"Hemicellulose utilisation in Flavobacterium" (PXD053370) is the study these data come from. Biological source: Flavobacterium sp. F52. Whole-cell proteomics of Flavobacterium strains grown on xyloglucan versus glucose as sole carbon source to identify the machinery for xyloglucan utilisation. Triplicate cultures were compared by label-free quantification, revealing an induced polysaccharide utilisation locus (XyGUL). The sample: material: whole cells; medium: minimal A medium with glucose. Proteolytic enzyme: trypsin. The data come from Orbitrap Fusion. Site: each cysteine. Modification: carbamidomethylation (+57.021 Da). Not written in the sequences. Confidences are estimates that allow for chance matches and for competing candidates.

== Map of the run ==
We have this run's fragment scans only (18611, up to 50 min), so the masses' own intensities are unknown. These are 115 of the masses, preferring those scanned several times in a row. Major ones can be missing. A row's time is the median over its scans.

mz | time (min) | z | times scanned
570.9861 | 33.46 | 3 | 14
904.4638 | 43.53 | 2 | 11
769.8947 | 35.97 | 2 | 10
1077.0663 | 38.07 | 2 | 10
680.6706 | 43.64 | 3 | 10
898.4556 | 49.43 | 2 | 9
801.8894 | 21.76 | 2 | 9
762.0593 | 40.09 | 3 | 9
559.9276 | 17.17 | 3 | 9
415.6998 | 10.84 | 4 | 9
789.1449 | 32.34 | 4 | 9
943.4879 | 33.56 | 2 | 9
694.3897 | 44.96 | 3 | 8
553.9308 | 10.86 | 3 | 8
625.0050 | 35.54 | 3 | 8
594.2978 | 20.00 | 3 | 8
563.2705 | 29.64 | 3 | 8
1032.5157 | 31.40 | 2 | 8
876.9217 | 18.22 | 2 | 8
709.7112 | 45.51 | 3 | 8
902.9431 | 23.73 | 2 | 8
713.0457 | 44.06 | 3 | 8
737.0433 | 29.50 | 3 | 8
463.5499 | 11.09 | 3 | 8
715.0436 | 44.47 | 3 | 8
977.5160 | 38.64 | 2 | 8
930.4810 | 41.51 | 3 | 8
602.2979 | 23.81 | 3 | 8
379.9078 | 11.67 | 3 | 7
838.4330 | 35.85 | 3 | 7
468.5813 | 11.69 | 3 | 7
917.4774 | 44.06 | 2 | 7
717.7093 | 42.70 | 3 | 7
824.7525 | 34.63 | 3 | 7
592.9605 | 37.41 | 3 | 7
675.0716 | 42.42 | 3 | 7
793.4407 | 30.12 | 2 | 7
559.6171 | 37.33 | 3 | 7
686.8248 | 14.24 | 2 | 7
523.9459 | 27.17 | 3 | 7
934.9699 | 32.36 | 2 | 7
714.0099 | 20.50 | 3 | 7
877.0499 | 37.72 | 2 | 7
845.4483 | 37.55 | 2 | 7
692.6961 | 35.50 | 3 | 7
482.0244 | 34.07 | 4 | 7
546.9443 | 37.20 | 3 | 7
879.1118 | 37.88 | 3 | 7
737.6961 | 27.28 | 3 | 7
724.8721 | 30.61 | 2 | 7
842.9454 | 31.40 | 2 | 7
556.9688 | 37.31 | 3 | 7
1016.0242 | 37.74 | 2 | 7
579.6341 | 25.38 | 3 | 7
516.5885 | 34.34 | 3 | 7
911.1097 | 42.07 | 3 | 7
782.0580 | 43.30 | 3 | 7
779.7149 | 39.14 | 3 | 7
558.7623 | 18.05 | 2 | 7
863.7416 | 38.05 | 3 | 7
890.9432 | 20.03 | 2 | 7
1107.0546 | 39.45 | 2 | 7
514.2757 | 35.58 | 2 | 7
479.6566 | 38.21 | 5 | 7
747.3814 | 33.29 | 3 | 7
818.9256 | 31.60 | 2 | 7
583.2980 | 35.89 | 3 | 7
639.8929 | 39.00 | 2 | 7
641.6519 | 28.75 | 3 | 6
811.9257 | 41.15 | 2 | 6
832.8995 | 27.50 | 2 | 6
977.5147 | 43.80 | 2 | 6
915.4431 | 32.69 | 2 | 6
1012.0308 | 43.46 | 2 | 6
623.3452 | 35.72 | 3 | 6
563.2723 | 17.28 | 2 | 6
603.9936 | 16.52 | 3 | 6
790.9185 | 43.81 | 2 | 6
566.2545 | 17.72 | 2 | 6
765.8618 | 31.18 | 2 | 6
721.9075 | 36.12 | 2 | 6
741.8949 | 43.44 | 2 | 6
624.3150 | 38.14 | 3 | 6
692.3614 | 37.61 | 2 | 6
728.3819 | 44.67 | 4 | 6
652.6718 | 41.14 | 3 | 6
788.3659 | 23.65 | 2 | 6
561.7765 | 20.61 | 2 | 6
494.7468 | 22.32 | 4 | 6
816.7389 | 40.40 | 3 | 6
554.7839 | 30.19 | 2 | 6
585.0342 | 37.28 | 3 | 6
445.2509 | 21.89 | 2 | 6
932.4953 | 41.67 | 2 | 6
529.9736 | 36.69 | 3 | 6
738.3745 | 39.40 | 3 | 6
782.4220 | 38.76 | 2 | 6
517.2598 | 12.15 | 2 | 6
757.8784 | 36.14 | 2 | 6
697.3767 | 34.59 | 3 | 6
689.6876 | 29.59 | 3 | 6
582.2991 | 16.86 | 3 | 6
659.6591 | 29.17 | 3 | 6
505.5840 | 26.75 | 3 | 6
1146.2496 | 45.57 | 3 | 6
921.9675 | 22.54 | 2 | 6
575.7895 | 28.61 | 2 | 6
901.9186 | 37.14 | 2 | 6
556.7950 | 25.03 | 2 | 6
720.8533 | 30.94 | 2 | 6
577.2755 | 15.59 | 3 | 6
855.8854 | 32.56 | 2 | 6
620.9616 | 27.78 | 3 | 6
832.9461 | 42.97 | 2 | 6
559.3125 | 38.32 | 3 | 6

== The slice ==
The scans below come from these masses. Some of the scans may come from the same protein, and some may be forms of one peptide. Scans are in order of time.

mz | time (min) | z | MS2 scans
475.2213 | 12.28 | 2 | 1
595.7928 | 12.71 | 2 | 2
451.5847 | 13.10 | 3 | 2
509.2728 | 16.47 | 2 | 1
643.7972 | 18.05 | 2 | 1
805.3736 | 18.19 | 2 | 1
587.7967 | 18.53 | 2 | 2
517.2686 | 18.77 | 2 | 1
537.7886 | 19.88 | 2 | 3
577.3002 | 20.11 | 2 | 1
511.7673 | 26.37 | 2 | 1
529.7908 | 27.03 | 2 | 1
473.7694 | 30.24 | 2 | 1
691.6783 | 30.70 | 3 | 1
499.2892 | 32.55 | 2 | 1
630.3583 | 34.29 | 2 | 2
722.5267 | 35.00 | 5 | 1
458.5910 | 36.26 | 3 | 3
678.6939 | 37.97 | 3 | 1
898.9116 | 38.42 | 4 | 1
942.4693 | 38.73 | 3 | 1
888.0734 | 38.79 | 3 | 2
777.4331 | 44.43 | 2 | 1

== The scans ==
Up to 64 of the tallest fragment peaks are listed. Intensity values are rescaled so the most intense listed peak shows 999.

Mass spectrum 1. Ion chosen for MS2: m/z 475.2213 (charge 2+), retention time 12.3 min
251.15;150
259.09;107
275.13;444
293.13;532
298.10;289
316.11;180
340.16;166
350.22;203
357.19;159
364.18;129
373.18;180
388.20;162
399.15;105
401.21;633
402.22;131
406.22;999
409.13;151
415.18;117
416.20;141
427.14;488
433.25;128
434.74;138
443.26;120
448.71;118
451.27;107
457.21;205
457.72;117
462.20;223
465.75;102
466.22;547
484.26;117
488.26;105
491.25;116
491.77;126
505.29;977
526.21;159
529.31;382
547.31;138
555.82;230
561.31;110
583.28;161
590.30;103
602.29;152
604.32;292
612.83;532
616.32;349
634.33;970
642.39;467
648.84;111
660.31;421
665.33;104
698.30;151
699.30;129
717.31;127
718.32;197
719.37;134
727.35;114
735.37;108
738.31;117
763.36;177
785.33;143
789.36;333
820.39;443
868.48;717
What it could be:
  EGEEVLHH (99%)
Peak labels: 275.13 [y2-H2O], 293.13 [y2], 298.10 [b3-H2O], 316.11 [b3], 350.22 [internal VLH], 373.18 [y6-H2O(2+)], 388.20 [y3-H2O], 406.22 [y3], 415.18 [internal GEEV], 427.14 [b4-H2O], 466.22 [precursor-H2O(2+)], 505.29 [y4], 526.21 [b5-H2O], 616.32 [y5-H2O], 634.33 [y5], 763.36 [y6], 820.39 [y7]

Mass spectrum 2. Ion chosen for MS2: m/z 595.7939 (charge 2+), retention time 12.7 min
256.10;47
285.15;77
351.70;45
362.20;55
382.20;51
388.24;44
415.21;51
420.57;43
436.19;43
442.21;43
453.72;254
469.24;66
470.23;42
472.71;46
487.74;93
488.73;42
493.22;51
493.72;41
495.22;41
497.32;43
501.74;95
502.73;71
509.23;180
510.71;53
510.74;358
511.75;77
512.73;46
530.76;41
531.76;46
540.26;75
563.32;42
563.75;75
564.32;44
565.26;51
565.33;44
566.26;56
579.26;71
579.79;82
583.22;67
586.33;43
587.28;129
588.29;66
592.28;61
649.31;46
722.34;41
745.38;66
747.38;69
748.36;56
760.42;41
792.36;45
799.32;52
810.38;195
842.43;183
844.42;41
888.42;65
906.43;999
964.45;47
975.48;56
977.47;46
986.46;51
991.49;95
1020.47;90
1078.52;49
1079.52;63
What it could be:
  AVNPSNVM[Oxidation]GASK (99%)
Peak labels: 285.15 [b3], 362.20 [y4], 382.20 [b4], 453.72 [y9(2+)], 469.24 [b5], 501.74 [y10-H2O(2+)], 509.23 [y5], 510.74 [y10(2+)], 566.26 [b6-NH3], 587.28 [precursor-NH3(2+)], 722.34 [y7], 745.38 [y8-CH4SO], 792.36 [y8-NH3], 842.43 [y9-CH4SO], 888.42 [y9-H2O], 906.43 [y9], 1020.47 [y10]

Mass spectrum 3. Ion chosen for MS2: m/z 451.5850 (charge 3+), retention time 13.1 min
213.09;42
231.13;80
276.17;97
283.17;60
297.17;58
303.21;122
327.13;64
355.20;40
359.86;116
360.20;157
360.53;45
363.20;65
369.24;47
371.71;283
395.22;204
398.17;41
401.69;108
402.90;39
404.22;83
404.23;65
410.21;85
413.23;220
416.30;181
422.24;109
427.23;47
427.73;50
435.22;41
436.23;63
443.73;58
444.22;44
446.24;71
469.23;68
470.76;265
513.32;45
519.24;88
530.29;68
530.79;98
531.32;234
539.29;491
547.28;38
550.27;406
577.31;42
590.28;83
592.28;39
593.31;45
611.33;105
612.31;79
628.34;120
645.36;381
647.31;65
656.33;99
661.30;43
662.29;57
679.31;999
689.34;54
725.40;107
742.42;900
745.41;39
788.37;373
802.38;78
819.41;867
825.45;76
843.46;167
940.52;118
What it could be:
  FKHPTPNDIKR (99%)
Peak labels: 276.17 [b2], 297.17 [b5-H2O(2+)], 303.21 [y2], 327.13 [internal PND], 359.86 [y9(3+)], 363.20 [y6-NH3(2+)], 371.71 [y6(2+)], 395.22 [b3-H2O], 413.23 [b3], 416.30 [y3], 422.24 [y7(2+)], 469.23 [b8(2+)], 470.76 [y8(2+)], 530.29 [y9-H2O(2+)], 530.79 [y9-NH3(2+)], 531.32 [y4], 539.29 [y9(2+)], 593.31 [b5-H2O], 611.33 [b5], 628.34 [y5-NH3], 645.36 [y5], 742.42 [y6], 825.45 [y7-H2O], 843.46 [y7], 940.52 [y8]

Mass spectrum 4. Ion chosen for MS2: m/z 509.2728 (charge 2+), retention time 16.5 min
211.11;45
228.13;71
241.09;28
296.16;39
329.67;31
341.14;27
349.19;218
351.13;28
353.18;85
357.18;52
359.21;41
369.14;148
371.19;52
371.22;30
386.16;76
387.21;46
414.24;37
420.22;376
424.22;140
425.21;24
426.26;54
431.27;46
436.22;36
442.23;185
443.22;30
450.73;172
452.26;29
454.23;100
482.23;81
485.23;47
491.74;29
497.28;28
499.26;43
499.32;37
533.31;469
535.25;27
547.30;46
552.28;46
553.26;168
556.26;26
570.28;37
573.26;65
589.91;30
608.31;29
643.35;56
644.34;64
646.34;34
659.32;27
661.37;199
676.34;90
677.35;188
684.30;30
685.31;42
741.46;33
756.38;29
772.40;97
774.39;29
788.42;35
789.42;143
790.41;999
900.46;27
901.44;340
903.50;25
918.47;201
What it could be:
  VQEQIAMAK (99%)
Peak labels: 211.11 [b2-NH3], 228.13 [b2], 349.19 [y3], 353.18 [internal EQI-H2O], 357.18 [b3], 371.19 [internal EQI], 386.16 [internal QEQ], 420.22 [y4], 442.23 [internal EQIA], 450.73 [y8-H2O(2+)], 485.23 [b4], 533.31 [y5], 644.34 [y6-NH3], 661.37 [y6], 772.40 [y7-H2O], 790.41 [y7], 900.46 [y8-H2O], 901.44 [y8-NH3], 918.47 [y8]

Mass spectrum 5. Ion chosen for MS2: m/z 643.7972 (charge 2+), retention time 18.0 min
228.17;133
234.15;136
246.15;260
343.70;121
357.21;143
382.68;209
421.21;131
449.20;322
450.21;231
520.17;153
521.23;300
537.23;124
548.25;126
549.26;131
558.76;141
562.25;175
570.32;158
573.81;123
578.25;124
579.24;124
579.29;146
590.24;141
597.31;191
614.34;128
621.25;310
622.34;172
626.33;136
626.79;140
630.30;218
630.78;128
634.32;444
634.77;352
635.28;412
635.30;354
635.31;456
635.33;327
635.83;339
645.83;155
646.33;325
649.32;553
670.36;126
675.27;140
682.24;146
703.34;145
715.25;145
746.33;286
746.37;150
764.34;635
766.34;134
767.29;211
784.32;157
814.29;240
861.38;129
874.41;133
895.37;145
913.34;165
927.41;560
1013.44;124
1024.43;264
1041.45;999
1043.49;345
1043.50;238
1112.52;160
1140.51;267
What it could be:
  VKEYEDYNVQ (99%)
Peak labels: 228.17 [b2], 246.15 [y2], 357.21 [b3], 382.68 [b6(2+)], 521.23 [b8(2+)], 562.25 [b9-NH3(2+)], 621.25 [y5-NH3], 635.28 [precursor-NH3(2+)], 649.32 [b5], 746.33 [b6-H2O], 764.34 [b6], 927.41 [b7], 1024.43 [b8-NH3], 1041.45 [b8], 1112.52 [a9], 1140.51 [b9]

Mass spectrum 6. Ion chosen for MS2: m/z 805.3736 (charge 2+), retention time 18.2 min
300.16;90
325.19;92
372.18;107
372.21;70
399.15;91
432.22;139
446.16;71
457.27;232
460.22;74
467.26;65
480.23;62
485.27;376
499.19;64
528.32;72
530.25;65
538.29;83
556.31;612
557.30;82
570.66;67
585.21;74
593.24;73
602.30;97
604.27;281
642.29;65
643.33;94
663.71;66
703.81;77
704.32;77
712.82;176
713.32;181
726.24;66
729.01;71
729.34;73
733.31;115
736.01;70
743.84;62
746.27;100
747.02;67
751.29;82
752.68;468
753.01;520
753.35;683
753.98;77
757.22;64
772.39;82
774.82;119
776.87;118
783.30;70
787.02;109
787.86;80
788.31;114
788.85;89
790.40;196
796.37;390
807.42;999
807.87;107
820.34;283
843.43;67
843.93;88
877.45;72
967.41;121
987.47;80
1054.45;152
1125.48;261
What it could be:
  GKEGIASFSEGDEQR (99%)
Peak labels: 372.18 [b4], 432.22 [y3], 467.26 [b5-H2O], 485.27 [b5], 528.32 [a6], 538.29 [b6-H2O], 556.31 [b6], 604.27 [y5], 643.33 [b7], 703.81 [y13-H2O(2+)], 712.82 [y13(2+)], 713.32 [y13(2+) M+1], 733.31 [y6], 772.39 [b8-H2O], 776.87 [y14(2+)], 790.40 [b8], 796.37 [precursor-H2O(2+)], 820.34 [y7], 877.45 [b9], 967.41 [y8], 1054.45 [y9], 1125.48 [y10]

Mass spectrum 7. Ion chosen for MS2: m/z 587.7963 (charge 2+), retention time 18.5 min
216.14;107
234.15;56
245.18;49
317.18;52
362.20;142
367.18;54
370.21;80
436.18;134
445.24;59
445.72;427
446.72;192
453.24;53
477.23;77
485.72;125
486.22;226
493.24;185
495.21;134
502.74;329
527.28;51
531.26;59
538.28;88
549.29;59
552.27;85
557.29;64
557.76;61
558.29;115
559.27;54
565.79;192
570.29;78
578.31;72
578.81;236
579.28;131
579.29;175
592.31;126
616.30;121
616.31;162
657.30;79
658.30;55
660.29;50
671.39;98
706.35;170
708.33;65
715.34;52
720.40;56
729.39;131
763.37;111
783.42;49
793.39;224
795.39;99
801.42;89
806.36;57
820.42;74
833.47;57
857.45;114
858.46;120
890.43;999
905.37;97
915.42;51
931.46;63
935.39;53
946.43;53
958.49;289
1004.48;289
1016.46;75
Relative to scan 2, this peptide measures about 16.00 Da lighter. Shared peaks include scan 2's y4. Moved by the same mass, divided by the ion's charge: scan 2's y5 to 493.24, y7 to 706.35, y9 to 890.43, y9(2+) to 445.72, y10 to 1004.48.
What it could be:
  AVNPSNVMGASK (99%)
Peak labels: 216.14 [y2-H2O], 234.15 [y2], 362.20 [y4], 445.72 [y9(2+)], 493.24 [y5], 502.74 [y10(2+)], 552.27 [y11(2+)], 579.28 [precursor-NH3(2+)], 592.31 [y6], 706.35 [y7], 793.39 [y8], 795.39 [b8-H2O], 890.43 [y9], 1004.48 [y10]

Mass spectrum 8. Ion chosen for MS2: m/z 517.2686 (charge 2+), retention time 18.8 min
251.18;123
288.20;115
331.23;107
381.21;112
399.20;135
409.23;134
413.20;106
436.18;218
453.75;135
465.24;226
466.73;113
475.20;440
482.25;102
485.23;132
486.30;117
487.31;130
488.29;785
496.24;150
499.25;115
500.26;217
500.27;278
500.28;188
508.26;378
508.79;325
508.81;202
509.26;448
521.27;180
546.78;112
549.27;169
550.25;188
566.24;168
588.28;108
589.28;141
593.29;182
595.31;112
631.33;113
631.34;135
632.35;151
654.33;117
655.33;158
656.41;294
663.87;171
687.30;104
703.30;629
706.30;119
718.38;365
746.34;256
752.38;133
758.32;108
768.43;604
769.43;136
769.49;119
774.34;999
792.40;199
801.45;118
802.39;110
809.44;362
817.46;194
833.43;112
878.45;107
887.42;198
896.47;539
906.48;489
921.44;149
What it could be:
  HSSYIDAIK (99%)
Peak labels: 331.23 [y3], 475.20 [b4], 508.26 [precursor-H2O(2+)], 588.28 [b5], 703.30 [b6], 746.34 [a7], 774.34 [b7], 809.44 [y7], 887.42 [b8], 896.47 [y8]

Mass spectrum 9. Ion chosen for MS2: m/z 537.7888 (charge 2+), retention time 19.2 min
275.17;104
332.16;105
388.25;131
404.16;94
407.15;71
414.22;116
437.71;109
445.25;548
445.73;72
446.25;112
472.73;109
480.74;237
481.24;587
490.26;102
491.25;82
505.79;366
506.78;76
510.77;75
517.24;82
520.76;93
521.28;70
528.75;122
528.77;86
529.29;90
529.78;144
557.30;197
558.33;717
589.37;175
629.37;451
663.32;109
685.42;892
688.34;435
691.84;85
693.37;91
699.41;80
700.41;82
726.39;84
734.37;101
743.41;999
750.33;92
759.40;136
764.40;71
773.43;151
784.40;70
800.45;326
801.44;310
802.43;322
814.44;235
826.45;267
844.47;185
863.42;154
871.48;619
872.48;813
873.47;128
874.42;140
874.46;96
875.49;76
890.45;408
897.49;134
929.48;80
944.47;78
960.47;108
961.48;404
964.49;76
What it could be:
  IAM[Oxidation]NALNVGR (99%)
Peak labels: 332.16 [b3], 404.16 [internal AM[Oxidation]NA], 445.25 [y4], 445.73 [y8(2+)], 472.73 [y9-NH3(2+)], 481.24 [y9(2+)], 505.79 [precursor-CH4SO(2+)], 517.24 [b5], 558.33 [y5], 629.37 [y6], 726.39 [y7-NH3], 743.41 [y7], 826.45 [y8-CH4SO], 890.45 [y8], 897.49 [y9-CH4SO], 944.47 [y9-NH3], 961.48 [y9]
Probably mixed in: RATDLMLAGK, charge 2, m/z 538.30; its peaks: 275.17 [y3], 388.25 [y4], 557.30 [b5], 688.34 [b6], 929.48 [b9]

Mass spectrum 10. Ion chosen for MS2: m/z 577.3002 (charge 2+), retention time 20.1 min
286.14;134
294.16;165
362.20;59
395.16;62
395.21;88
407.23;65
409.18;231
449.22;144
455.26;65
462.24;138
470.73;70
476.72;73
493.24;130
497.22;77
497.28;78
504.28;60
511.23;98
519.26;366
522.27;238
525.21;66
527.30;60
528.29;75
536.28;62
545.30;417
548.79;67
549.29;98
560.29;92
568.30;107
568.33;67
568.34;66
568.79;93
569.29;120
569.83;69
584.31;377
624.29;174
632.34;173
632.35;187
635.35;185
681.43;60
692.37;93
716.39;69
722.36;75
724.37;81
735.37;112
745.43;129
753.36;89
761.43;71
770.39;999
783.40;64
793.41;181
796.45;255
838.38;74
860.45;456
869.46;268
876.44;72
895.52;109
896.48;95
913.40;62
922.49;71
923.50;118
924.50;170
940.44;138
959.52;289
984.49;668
What it could be:
  GHVDLLGPAM[Oxidation]K (90%)
Peak labels: 294.16 [b3], 395.21 [b8(2+)], 409.18 [b4], 455.26 [y5-CH4SO], 462.24 [y4], 519.26 [y5], 522.27 [b5], 545.30 [precursor-CH4SO(2+)], 548.79 [y10(2+)], 568.30 [precursor-H2O(2+)], 568.79 [precursor-NH3(2+)], 569.29 [precursor-NH3(2+) M+1], 632.34 [y6], 635.35 [b6], 692.37 [b7], 745.43 [y7], 796.45 [y8-CH4SO], 860.45 [b9], 895.52 [y9-CH4SO], 959.52 [y9]

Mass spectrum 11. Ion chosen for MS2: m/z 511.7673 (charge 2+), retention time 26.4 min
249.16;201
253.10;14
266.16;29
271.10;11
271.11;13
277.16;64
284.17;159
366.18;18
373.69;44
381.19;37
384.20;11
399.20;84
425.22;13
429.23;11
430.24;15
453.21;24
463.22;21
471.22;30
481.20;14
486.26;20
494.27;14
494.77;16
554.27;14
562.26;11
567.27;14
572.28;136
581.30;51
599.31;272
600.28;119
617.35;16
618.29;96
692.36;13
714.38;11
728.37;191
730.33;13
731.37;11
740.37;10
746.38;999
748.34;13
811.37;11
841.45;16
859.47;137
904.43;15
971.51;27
What it could be:
  YIFSIDHK (99%)
Peak labels: 249.16 [a2], 266.16 [y2-H2O], 277.16 [b2], 284.17 [y2], 373.69 [y6(2+)], 381.19 [y3-H2O], 399.20 [y3], 430.24 [y7(2+)], 453.21 [internal SIDH], 463.22 [internal FSID], 494.27 [y4-H2O], 581.30 [y5-H2O], 599.31 [y5], 728.37 [y6-H2O], 746.38 [y6], 841.45 [y7-H2O], 859.47 [y7]

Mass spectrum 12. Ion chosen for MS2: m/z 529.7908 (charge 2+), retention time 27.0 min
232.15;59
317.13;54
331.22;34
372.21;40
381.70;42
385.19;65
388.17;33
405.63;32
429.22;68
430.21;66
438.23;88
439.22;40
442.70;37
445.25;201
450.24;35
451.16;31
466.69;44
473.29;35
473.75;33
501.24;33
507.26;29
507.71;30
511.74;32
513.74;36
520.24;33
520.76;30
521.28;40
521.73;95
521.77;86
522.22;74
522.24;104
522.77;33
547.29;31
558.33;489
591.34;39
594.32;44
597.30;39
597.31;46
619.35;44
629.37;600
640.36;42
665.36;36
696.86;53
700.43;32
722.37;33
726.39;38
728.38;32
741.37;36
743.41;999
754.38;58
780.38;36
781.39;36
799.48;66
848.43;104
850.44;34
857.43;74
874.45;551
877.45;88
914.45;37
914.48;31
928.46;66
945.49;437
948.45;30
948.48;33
Compared with scan 9, the neutral mass is about 16.00 Da lighter. The peaks in common include that scan's y4, y5, y6 and y7. Moved by the same mass: that scan's b5 to 501.24, y8 to 874.45, y9 to 945.49.
What it could be:
  IAMNALNVGR (99%)
Peak labels: 317.13 [internal AMN], 372.21 [y7(2+)], 429.22 [y8-NH3(2+)], 430.21 [b4], 445.25 [y4], 501.24 [b5], 521.28 [precursor-NH3(2+)], 558.33 [y5], 597.30 [b6-NH3], 629.37 [y6], 726.39 [y7-NH3], 728.38 [b7], 743.41 [y7], 857.43 [y8-NH3], 874.45 [y8], 928.46 [y9-NH3], 945.49 [y9]

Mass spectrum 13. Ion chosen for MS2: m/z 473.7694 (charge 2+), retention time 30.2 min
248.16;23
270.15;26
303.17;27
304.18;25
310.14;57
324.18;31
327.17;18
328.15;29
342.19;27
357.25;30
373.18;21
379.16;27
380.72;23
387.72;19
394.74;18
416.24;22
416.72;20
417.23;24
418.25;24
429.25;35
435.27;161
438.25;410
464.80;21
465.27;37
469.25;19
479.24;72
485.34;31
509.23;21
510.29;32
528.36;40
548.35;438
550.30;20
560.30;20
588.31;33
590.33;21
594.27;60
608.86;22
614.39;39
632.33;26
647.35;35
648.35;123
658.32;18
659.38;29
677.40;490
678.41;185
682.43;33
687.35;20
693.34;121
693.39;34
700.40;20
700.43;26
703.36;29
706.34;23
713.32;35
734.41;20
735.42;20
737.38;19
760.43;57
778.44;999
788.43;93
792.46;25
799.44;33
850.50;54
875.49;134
What it could be:
  APTELFIR (99%)
Peak labels: 270.15 [b3], 310.14 [internal PTE-H2O], 328.15 [internal PTE], 380.72 [y6-H2O(2+)], 418.25 [y3-NH3], 429.25 [y7-H2O(2+)], 435.27 [y3], 438.25 [y7(2+)], 548.35 [y4], 659.38 [y5-H2O], 677.40 [y5], 760.43 [y6-H2O], 778.44 [y6], 875.49 [y7]

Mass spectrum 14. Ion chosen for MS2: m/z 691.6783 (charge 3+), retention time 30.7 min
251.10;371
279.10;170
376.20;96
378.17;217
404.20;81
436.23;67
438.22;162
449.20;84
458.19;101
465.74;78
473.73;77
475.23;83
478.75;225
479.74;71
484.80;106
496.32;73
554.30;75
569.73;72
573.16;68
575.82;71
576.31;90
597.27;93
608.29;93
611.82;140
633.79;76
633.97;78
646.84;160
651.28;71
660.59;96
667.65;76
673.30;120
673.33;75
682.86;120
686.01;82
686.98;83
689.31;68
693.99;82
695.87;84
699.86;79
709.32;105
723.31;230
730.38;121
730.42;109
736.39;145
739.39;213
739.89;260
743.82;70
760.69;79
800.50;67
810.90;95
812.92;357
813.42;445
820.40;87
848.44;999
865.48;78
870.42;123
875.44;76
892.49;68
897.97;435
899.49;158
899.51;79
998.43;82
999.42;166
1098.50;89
What it could be:
  DYVAFNAAASAQKPLEYSK (90%)
Peak labels: 251.10 [a2], 279.10 [b2], 378.17 [b3], 449.20 [b4], 575.82 [y10(2+)], 646.84 [y12(2+)], 686.01 [precursor-NH3(3+)], 730.38 [y14-H2O(2+)], 736.39 [y6], 739.39 [y14(2+)], 739.89 [y14(2+) M+1], 812.92 [y15(2+)], 813.42 [y15(2+) M+1], 848.44 [y16(2+)], 897.97 [y17(2+)]

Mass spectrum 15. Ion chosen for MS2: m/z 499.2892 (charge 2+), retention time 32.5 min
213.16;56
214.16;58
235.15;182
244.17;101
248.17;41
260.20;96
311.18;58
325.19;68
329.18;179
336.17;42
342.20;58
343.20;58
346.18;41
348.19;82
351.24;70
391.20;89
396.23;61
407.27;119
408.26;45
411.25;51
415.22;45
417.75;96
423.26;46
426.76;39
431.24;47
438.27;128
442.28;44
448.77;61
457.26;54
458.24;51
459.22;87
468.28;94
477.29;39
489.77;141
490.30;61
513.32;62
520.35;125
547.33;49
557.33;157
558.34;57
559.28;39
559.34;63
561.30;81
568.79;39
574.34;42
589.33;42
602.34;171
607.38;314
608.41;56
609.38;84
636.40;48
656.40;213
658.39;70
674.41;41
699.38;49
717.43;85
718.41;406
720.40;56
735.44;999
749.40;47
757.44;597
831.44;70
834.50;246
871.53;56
What it could be:
  YVQSLFLK (99%)
Peak labels: 235.15 [a2], 260.20 [y2], 329.18 [internal QSL], 348.19 [internal SLF], 391.20 [b3], 407.27 [y3], 417.75 [y7(2+)], 520.35 [y4], 607.38 [y5], 717.43 [y6-H2O], 718.41 [y6-NH3], 735.44 [y6], 834.50 [y7]

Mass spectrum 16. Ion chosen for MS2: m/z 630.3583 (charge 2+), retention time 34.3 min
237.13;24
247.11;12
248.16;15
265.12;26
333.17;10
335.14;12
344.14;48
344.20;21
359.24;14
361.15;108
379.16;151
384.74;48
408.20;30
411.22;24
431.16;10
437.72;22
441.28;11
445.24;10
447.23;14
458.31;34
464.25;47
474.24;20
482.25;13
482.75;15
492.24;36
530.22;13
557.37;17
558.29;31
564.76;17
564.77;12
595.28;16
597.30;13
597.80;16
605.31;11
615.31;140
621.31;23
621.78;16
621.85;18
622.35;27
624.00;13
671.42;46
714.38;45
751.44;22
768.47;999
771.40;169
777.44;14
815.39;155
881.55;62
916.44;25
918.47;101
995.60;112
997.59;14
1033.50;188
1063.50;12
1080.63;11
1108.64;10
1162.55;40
What it could be:
  YTNLPNVVALR (99%)
Peak labels: 237.13 [a2], 247.11 [b2-H2O], 265.12 [b2], 359.24 [y3], 361.15 [b3-H2O], 379.16 [b3], 384.74 [y7(2+)], 441.28 [y8(2+)], 458.31 [y4], 464.25 [a4], 474.24 [b4-H2O], 492.24 [b4], 557.37 [y5], 621.85 [precursor-NH3(2+)], 622.35 [precursor-NH3(2+) M+1], 671.42 [y6], 751.44 [y7-NH3], 768.47 [y7], 881.55 [y8], 995.60 [y9]
Probably mixed in: VEDFGVGFYTK, charge 2, m/z 631.31; its peaks: 248.16 [y2], 344.14 [b3], 411.22 [y3], 558.29 [y4], 615.31 [y5], 714.38 [y6], 771.40 [y7], 918.47 [y8], 1033.50 [y9], 1162.55 [y10]

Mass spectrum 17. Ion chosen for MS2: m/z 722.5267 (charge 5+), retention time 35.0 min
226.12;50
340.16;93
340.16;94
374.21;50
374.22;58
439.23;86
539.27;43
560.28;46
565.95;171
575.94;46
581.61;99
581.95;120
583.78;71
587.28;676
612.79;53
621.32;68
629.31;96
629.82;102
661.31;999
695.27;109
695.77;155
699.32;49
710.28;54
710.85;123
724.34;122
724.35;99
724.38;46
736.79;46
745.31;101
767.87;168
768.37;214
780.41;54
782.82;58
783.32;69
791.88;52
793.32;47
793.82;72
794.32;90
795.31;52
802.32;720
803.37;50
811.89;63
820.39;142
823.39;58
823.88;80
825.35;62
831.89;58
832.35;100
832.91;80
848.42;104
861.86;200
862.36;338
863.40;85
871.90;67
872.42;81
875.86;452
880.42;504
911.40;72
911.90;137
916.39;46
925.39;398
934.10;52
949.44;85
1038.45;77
What it could be:
  WPYDYSNPNHDVDFVPQNVPM[Oxidation]KEGEEVLHH (90%)
Peak labels: 226.12 [internal PQ], 340.16 [internal PQN], 439.23 [internal VPQN], 539.27 [y9(2+)], 587.28 [y15(3+)], 612.79 [y10(2+)], 629.31 [y11-CH4SO(2+)], 629.82 [y11-CH4SO(2+) M+1], 661.31 [y11(2+)], 695.27 [b11(2+)], 695.77 [b11(2+) M+1], 710.85 [y12(2+)], 767.87 [y13(2+)], 768.37 [y13(2+) M+1], 793.32 [b13-H2O(2+)], 793.82 [b13-NH3(2+)], 794.32 [b6-H2O], 802.32 [b13(2+)], 820.39 [y7], 823.39 [y14-NH3(2+)], 823.88 [y14-NH3(2+) M+1], 831.89 [y14(2+)], 848.42 [y15-CH4SO(2+)], 871.90 [y15-NH3(2+)], 875.86 [b14(2+)], 880.42 [y15(2+)], 916.39 [b15-H2O(2+)], 925.39 [b15(2+)], 949.44 [y8]

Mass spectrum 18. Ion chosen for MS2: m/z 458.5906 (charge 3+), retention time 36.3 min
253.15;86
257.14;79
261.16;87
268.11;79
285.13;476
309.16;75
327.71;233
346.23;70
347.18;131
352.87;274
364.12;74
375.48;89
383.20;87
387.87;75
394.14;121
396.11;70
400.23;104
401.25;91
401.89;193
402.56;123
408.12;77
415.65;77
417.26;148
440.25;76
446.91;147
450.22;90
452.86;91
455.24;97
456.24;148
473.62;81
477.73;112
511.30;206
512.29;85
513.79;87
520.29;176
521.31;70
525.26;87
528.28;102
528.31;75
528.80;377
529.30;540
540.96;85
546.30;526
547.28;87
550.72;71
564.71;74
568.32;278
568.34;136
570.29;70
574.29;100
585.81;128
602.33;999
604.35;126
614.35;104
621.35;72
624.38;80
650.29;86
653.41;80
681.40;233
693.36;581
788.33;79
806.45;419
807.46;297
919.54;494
What it could be:
  GLFHLLFENKR (90%)
Peak labels: 261.16 [internal LF], 285.13 [internal FH], 347.18 [y5(2+)], 352.87 [y8(3+)], 400.23 [y3-NH3], 401.89 [y9(3+)], 417.26 [y3], 455.24 [b4], 511.30 [internal LFHL], 520.29 [y8-NH3(2+)], 528.28 [y4-H2O], 528.80 [y8(2+)], 546.30 [y4], 568.32 [b5], 602.33 [y9(2+)], 653.41 [a6], 681.40 [b6], 693.36 [y5], 806.45 [y6], 919.54 [y7]

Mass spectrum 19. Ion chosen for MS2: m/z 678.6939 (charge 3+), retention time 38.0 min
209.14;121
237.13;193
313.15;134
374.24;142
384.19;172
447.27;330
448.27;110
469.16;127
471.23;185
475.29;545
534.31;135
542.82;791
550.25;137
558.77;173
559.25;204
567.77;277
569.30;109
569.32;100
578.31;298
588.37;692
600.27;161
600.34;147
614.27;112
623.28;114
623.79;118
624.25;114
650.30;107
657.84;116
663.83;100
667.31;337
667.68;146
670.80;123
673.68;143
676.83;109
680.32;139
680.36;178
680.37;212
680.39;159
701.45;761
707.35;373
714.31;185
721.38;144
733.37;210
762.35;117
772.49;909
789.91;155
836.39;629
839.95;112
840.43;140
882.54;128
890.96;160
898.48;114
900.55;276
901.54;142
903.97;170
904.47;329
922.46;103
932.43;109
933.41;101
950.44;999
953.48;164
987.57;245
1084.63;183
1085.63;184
What it could be:
  HVPLMEENPAQAIQTNIK with an M+1 precursor (85%)
  anything else (15%)
Peak labels: 237.13 [b2], 374.24 [y3], 447.27 [b4], 471.23 [internal PLME], 475.29 [y4], 578.31 [b5], 600.27 [internal PLMEE], 707.35 [b6], 714.31 [internal PLMEEN], 836.39 [b7], 932.43 [b8-H2O], 933.41 [b8-NH3], 950.44 [b8]

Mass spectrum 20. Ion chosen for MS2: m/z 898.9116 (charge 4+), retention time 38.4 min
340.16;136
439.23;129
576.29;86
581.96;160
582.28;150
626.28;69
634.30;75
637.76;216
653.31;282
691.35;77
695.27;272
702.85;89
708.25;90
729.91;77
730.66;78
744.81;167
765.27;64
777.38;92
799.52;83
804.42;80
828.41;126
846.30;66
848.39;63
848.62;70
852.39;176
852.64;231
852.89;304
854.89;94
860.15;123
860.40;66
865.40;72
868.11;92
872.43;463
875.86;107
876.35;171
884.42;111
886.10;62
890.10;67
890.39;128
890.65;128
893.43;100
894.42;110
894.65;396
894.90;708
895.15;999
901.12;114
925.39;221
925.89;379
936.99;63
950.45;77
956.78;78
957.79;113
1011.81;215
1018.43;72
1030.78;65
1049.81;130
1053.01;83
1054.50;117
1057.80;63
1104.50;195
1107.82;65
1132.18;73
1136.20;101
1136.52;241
Against scan 17, the neutral mass is about 15.98 Da lighter. The peaks in common include that scan's b11(2+), b14(2+) and b15(2+). Moved by the same mass, divided by the ion's charge: that scan's y11(2+) to 653.31, y12(2+) to 702.85, y15(2+) to 872.43.
What it could be:
  WPYDYSNPNHDVDFVPQNVPMKEGEEVLHH (90%)
Peak labels: 340.16 [internal PQN], 439.23 [internal VPQN], 637.76 [b10(2+)], 653.31 [y11(2+)], 695.27 [b11(2+)], 702.85 [y12(2+)], 744.81 [b12(2+)], 852.39 [y29(4+)], 852.64 [y29(4+) M+1], 852.89 [y29(4+) M+2], 872.43 [y15(2+)], 875.86 [b14(2+)], 876.35 [b14(2+) M+1], 894.42 [precursor-H2O(4+)], 894.65 [precursor-NH3(4+)], 894.90 [precursor-NH3(4+) M+1], 895.15 [precursor-NH3(4+) M+2], 925.39 [b15(2+)], 925.89 [b15(2+) M+1], 956.78 [y25(3+)], 1053.01 [y18(2+)], 1136.20 [y29(3+)]

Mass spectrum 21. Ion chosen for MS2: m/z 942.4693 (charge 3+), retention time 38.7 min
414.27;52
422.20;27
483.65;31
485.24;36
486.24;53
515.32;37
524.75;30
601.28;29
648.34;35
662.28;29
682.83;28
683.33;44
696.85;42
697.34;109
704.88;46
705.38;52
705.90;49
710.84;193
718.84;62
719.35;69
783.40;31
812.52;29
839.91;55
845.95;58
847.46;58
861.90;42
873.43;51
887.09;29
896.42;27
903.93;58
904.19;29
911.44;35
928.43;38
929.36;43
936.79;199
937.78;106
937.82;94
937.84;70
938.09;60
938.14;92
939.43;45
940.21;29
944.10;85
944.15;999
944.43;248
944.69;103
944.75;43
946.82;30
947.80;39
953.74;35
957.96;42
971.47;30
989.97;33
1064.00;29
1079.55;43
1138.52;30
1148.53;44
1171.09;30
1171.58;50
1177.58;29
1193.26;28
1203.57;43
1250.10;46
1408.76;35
What it could be: no reliable match

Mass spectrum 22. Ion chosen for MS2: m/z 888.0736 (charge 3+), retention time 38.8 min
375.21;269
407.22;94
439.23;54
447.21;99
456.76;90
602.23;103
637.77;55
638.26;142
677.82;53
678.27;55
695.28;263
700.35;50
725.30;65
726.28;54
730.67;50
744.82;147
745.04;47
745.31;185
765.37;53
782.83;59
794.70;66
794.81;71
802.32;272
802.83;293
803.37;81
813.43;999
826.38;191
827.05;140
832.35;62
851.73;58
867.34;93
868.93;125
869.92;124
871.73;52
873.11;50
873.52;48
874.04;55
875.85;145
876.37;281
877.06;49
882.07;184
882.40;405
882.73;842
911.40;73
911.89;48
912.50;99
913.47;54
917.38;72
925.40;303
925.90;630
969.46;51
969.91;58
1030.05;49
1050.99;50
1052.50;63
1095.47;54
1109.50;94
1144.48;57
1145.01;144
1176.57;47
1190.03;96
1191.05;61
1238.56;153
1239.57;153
Compared with scan 20, this peptide measures about 930.42 Da lighter. Recurring here: scan 20's b10(2+), b11(2+), b12(2+), b14(2+) and b15(2+). Moved by the same mass, divided by the ion's charge: scan 20's y15(2+) to 407.22 (y7(2+) here).
What it could be:
  WPYDYSNPNHDVDFVPQNVPMK (99%)
Peak labels: 375.21 [y3], 407.22 [y7(2+)], 439.23 [internal VPQN], 447.21 [b3], 456.76 [y8(2+)], 637.77 [b10(2+)], 695.28 [b11(2+)], 725.30 [b5], 744.82 [b12(2+)], 802.32 [b13(2+)], 802.83 [b13(2+) M+1], 813.43 [y7], 867.34 [b14-NH3(2+)], 868.93 [y15(2+)], 875.85 [b14(2+)], 882.07 [precursor-H2O(3+)], 882.40 [precursor-NH3(3+)], 912.50 [y8], 925.40 [b15(2+)], 925.90 [b15(2+) M+1], 969.46 [y17(2+)], 1050.99 [y18(2+)], 1144.48 [b19(2+)], 1190.03 [y20(2+)], 1238.56 [y21(2+)]

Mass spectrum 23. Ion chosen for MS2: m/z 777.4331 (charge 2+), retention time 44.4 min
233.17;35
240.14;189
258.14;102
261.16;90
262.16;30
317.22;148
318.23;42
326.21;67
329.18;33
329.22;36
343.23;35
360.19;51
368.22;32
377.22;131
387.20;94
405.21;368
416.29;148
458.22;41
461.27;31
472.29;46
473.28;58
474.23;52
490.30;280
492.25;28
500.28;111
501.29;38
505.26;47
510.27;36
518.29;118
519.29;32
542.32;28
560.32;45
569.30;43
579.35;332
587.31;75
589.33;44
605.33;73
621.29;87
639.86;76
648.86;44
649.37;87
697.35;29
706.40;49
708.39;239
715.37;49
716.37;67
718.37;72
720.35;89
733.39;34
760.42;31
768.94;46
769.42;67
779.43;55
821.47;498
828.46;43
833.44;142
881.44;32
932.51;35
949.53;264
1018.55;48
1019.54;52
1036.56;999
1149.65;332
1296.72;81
What it could be:
  GSLFLSQLEYVIGK (99%)
Peak labels: 240.14 [b3-H2O], 258.14 [b3], 261.16 [internal LF], 317.22 [y3], 329.18 [internal LSQ], 377.22 [a4], 387.20 [b4-H2O], 405.21 [b4], 416.29 [y4], 461.27 [internal SLFL], 490.30 [a5], 500.28 [b5-H2O], 505.26 [internal LEYV], 510.27 [y9-NH3(2+)], 518.29 [b5], 579.35 [y5], 587.31 [b6-H2O], 605.33 [b6], 639.86 [y11-H2O(2+)], 648.86 [y11(2+)], 708.39 [y6], 715.37 [b7-H2O], 733.39 [b7], 821.47 [y7], 828.46 [b8-H2O], 932.51 [y8-NH3], 949.53 [y8], 1018.55 [y9-H2O], 1019.54 [y9-NH3], 1036.56 [y9], 1149.65 [y10], 1296.72 [y11]

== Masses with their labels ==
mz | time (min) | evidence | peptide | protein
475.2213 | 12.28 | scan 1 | EGEEVLHH | coxN
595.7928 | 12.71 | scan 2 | AVNPSNVM[Oxidation]GASK | pglF
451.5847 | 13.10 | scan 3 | FKHPTPNDIKR | Peptidase M1 membrane alanine aminopeptidase domain-containing protein (A0AAC9D152)
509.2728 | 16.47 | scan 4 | VQEQIAMAK | Acyl-CoA dehydrogenase (A0ABY0LTT2)
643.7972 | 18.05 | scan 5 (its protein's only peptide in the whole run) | VKEYEDYNVQ | Lipoprotein (A0AAC9GJ61) (rests on one peptide)
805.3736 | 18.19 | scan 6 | GKEGIASFSEGDEQR | Acyl-CoA dehydrogenase (A0ABY0LTT2)
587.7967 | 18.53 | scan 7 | AVNPSNVMGASK | pglF
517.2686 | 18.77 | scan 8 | HSSYIDAIK | pglF
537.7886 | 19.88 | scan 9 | IAM[Oxidation]NALNVGR | Acyl-CoA dehydrogenase (A0ABY0LTT2)
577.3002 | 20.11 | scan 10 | GHVDLLGPAM[Oxidation]K | Acyl-CoA dehydrogenase (A0ABY0LTT2)
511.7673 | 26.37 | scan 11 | YIFSIDHK | coxN
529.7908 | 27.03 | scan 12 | IAMNALNVGR | Acyl-CoA dehydrogenase (A0ABY0LTT2)
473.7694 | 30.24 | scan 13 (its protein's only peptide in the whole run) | APTELFIR | cadA (rests on one peptide)
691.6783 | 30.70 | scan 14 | DYVAFNAAASAQKPLEYSK | -
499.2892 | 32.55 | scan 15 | YVQSLFLK | pglF
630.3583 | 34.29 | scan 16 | YTNLPNVVALR | Acyl-CoA dehydrogenase (A0ABY0LTT2)
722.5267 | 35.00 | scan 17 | WPYDYSNPNHDVDFVPQNVPM[Oxidation]KEGEEVLHH | coxN
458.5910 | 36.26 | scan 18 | GLFHLLFENKR | -
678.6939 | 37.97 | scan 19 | HVPLMEENPAQAIQTNIK with an M+1 precursor | pglF
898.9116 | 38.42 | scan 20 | WPYDYSNPNHDVDFVPQNVPMKEGEEVLHH | coxN
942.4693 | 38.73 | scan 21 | no label | -
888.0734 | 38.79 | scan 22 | WPYDYSNPNHDVDFVPQNVPMK | coxN
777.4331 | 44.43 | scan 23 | GSLFLSQLEYVIGK | Peptidase M1 membrane alanine aminopeptidase domain-containing protein (A0AAC9D152)

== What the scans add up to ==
- Scans 1, 11, 17, 20 and 22: 4 peptides of Cytochrome c oxidase subunit 1 (coxN, A0A1G5AK85, Flavobacterium anhuiense). These scans cover residues 28-35 and 571-600 of its 600 residues.
- Scans 2, 7, 8, 15 and 19: 4 peptides of UDP-N-acetyl-alpha-D-glucosamine C6 dehydratase (pglF, A0AAC9GI87, Flavobacterium anhuiense). These scans cover residues 96-104, 398-415, 440-451 and 457-464 of its 655 residues.
- Scans 3 and 23: 2 peptides of Peptidase M1 membrane alanine aminopeptidase domain-containing protein (BB050_01412, A0AAC9D152, Flavobacterium anhuiense). These scans cover residues 467-480 and 496-506 of its 640 residues.
- Scans 4, 6, 9, 10, 12 and 16: 5 peptides of Acyl-CoA dehydrogenase (SAMN02927916_2748, A0ABY0LTT2, Flavobacterium anhuiense). These scans cover residues 261-270, 430-440, 528-536, 550-564 and 576-586 of its 601 residues.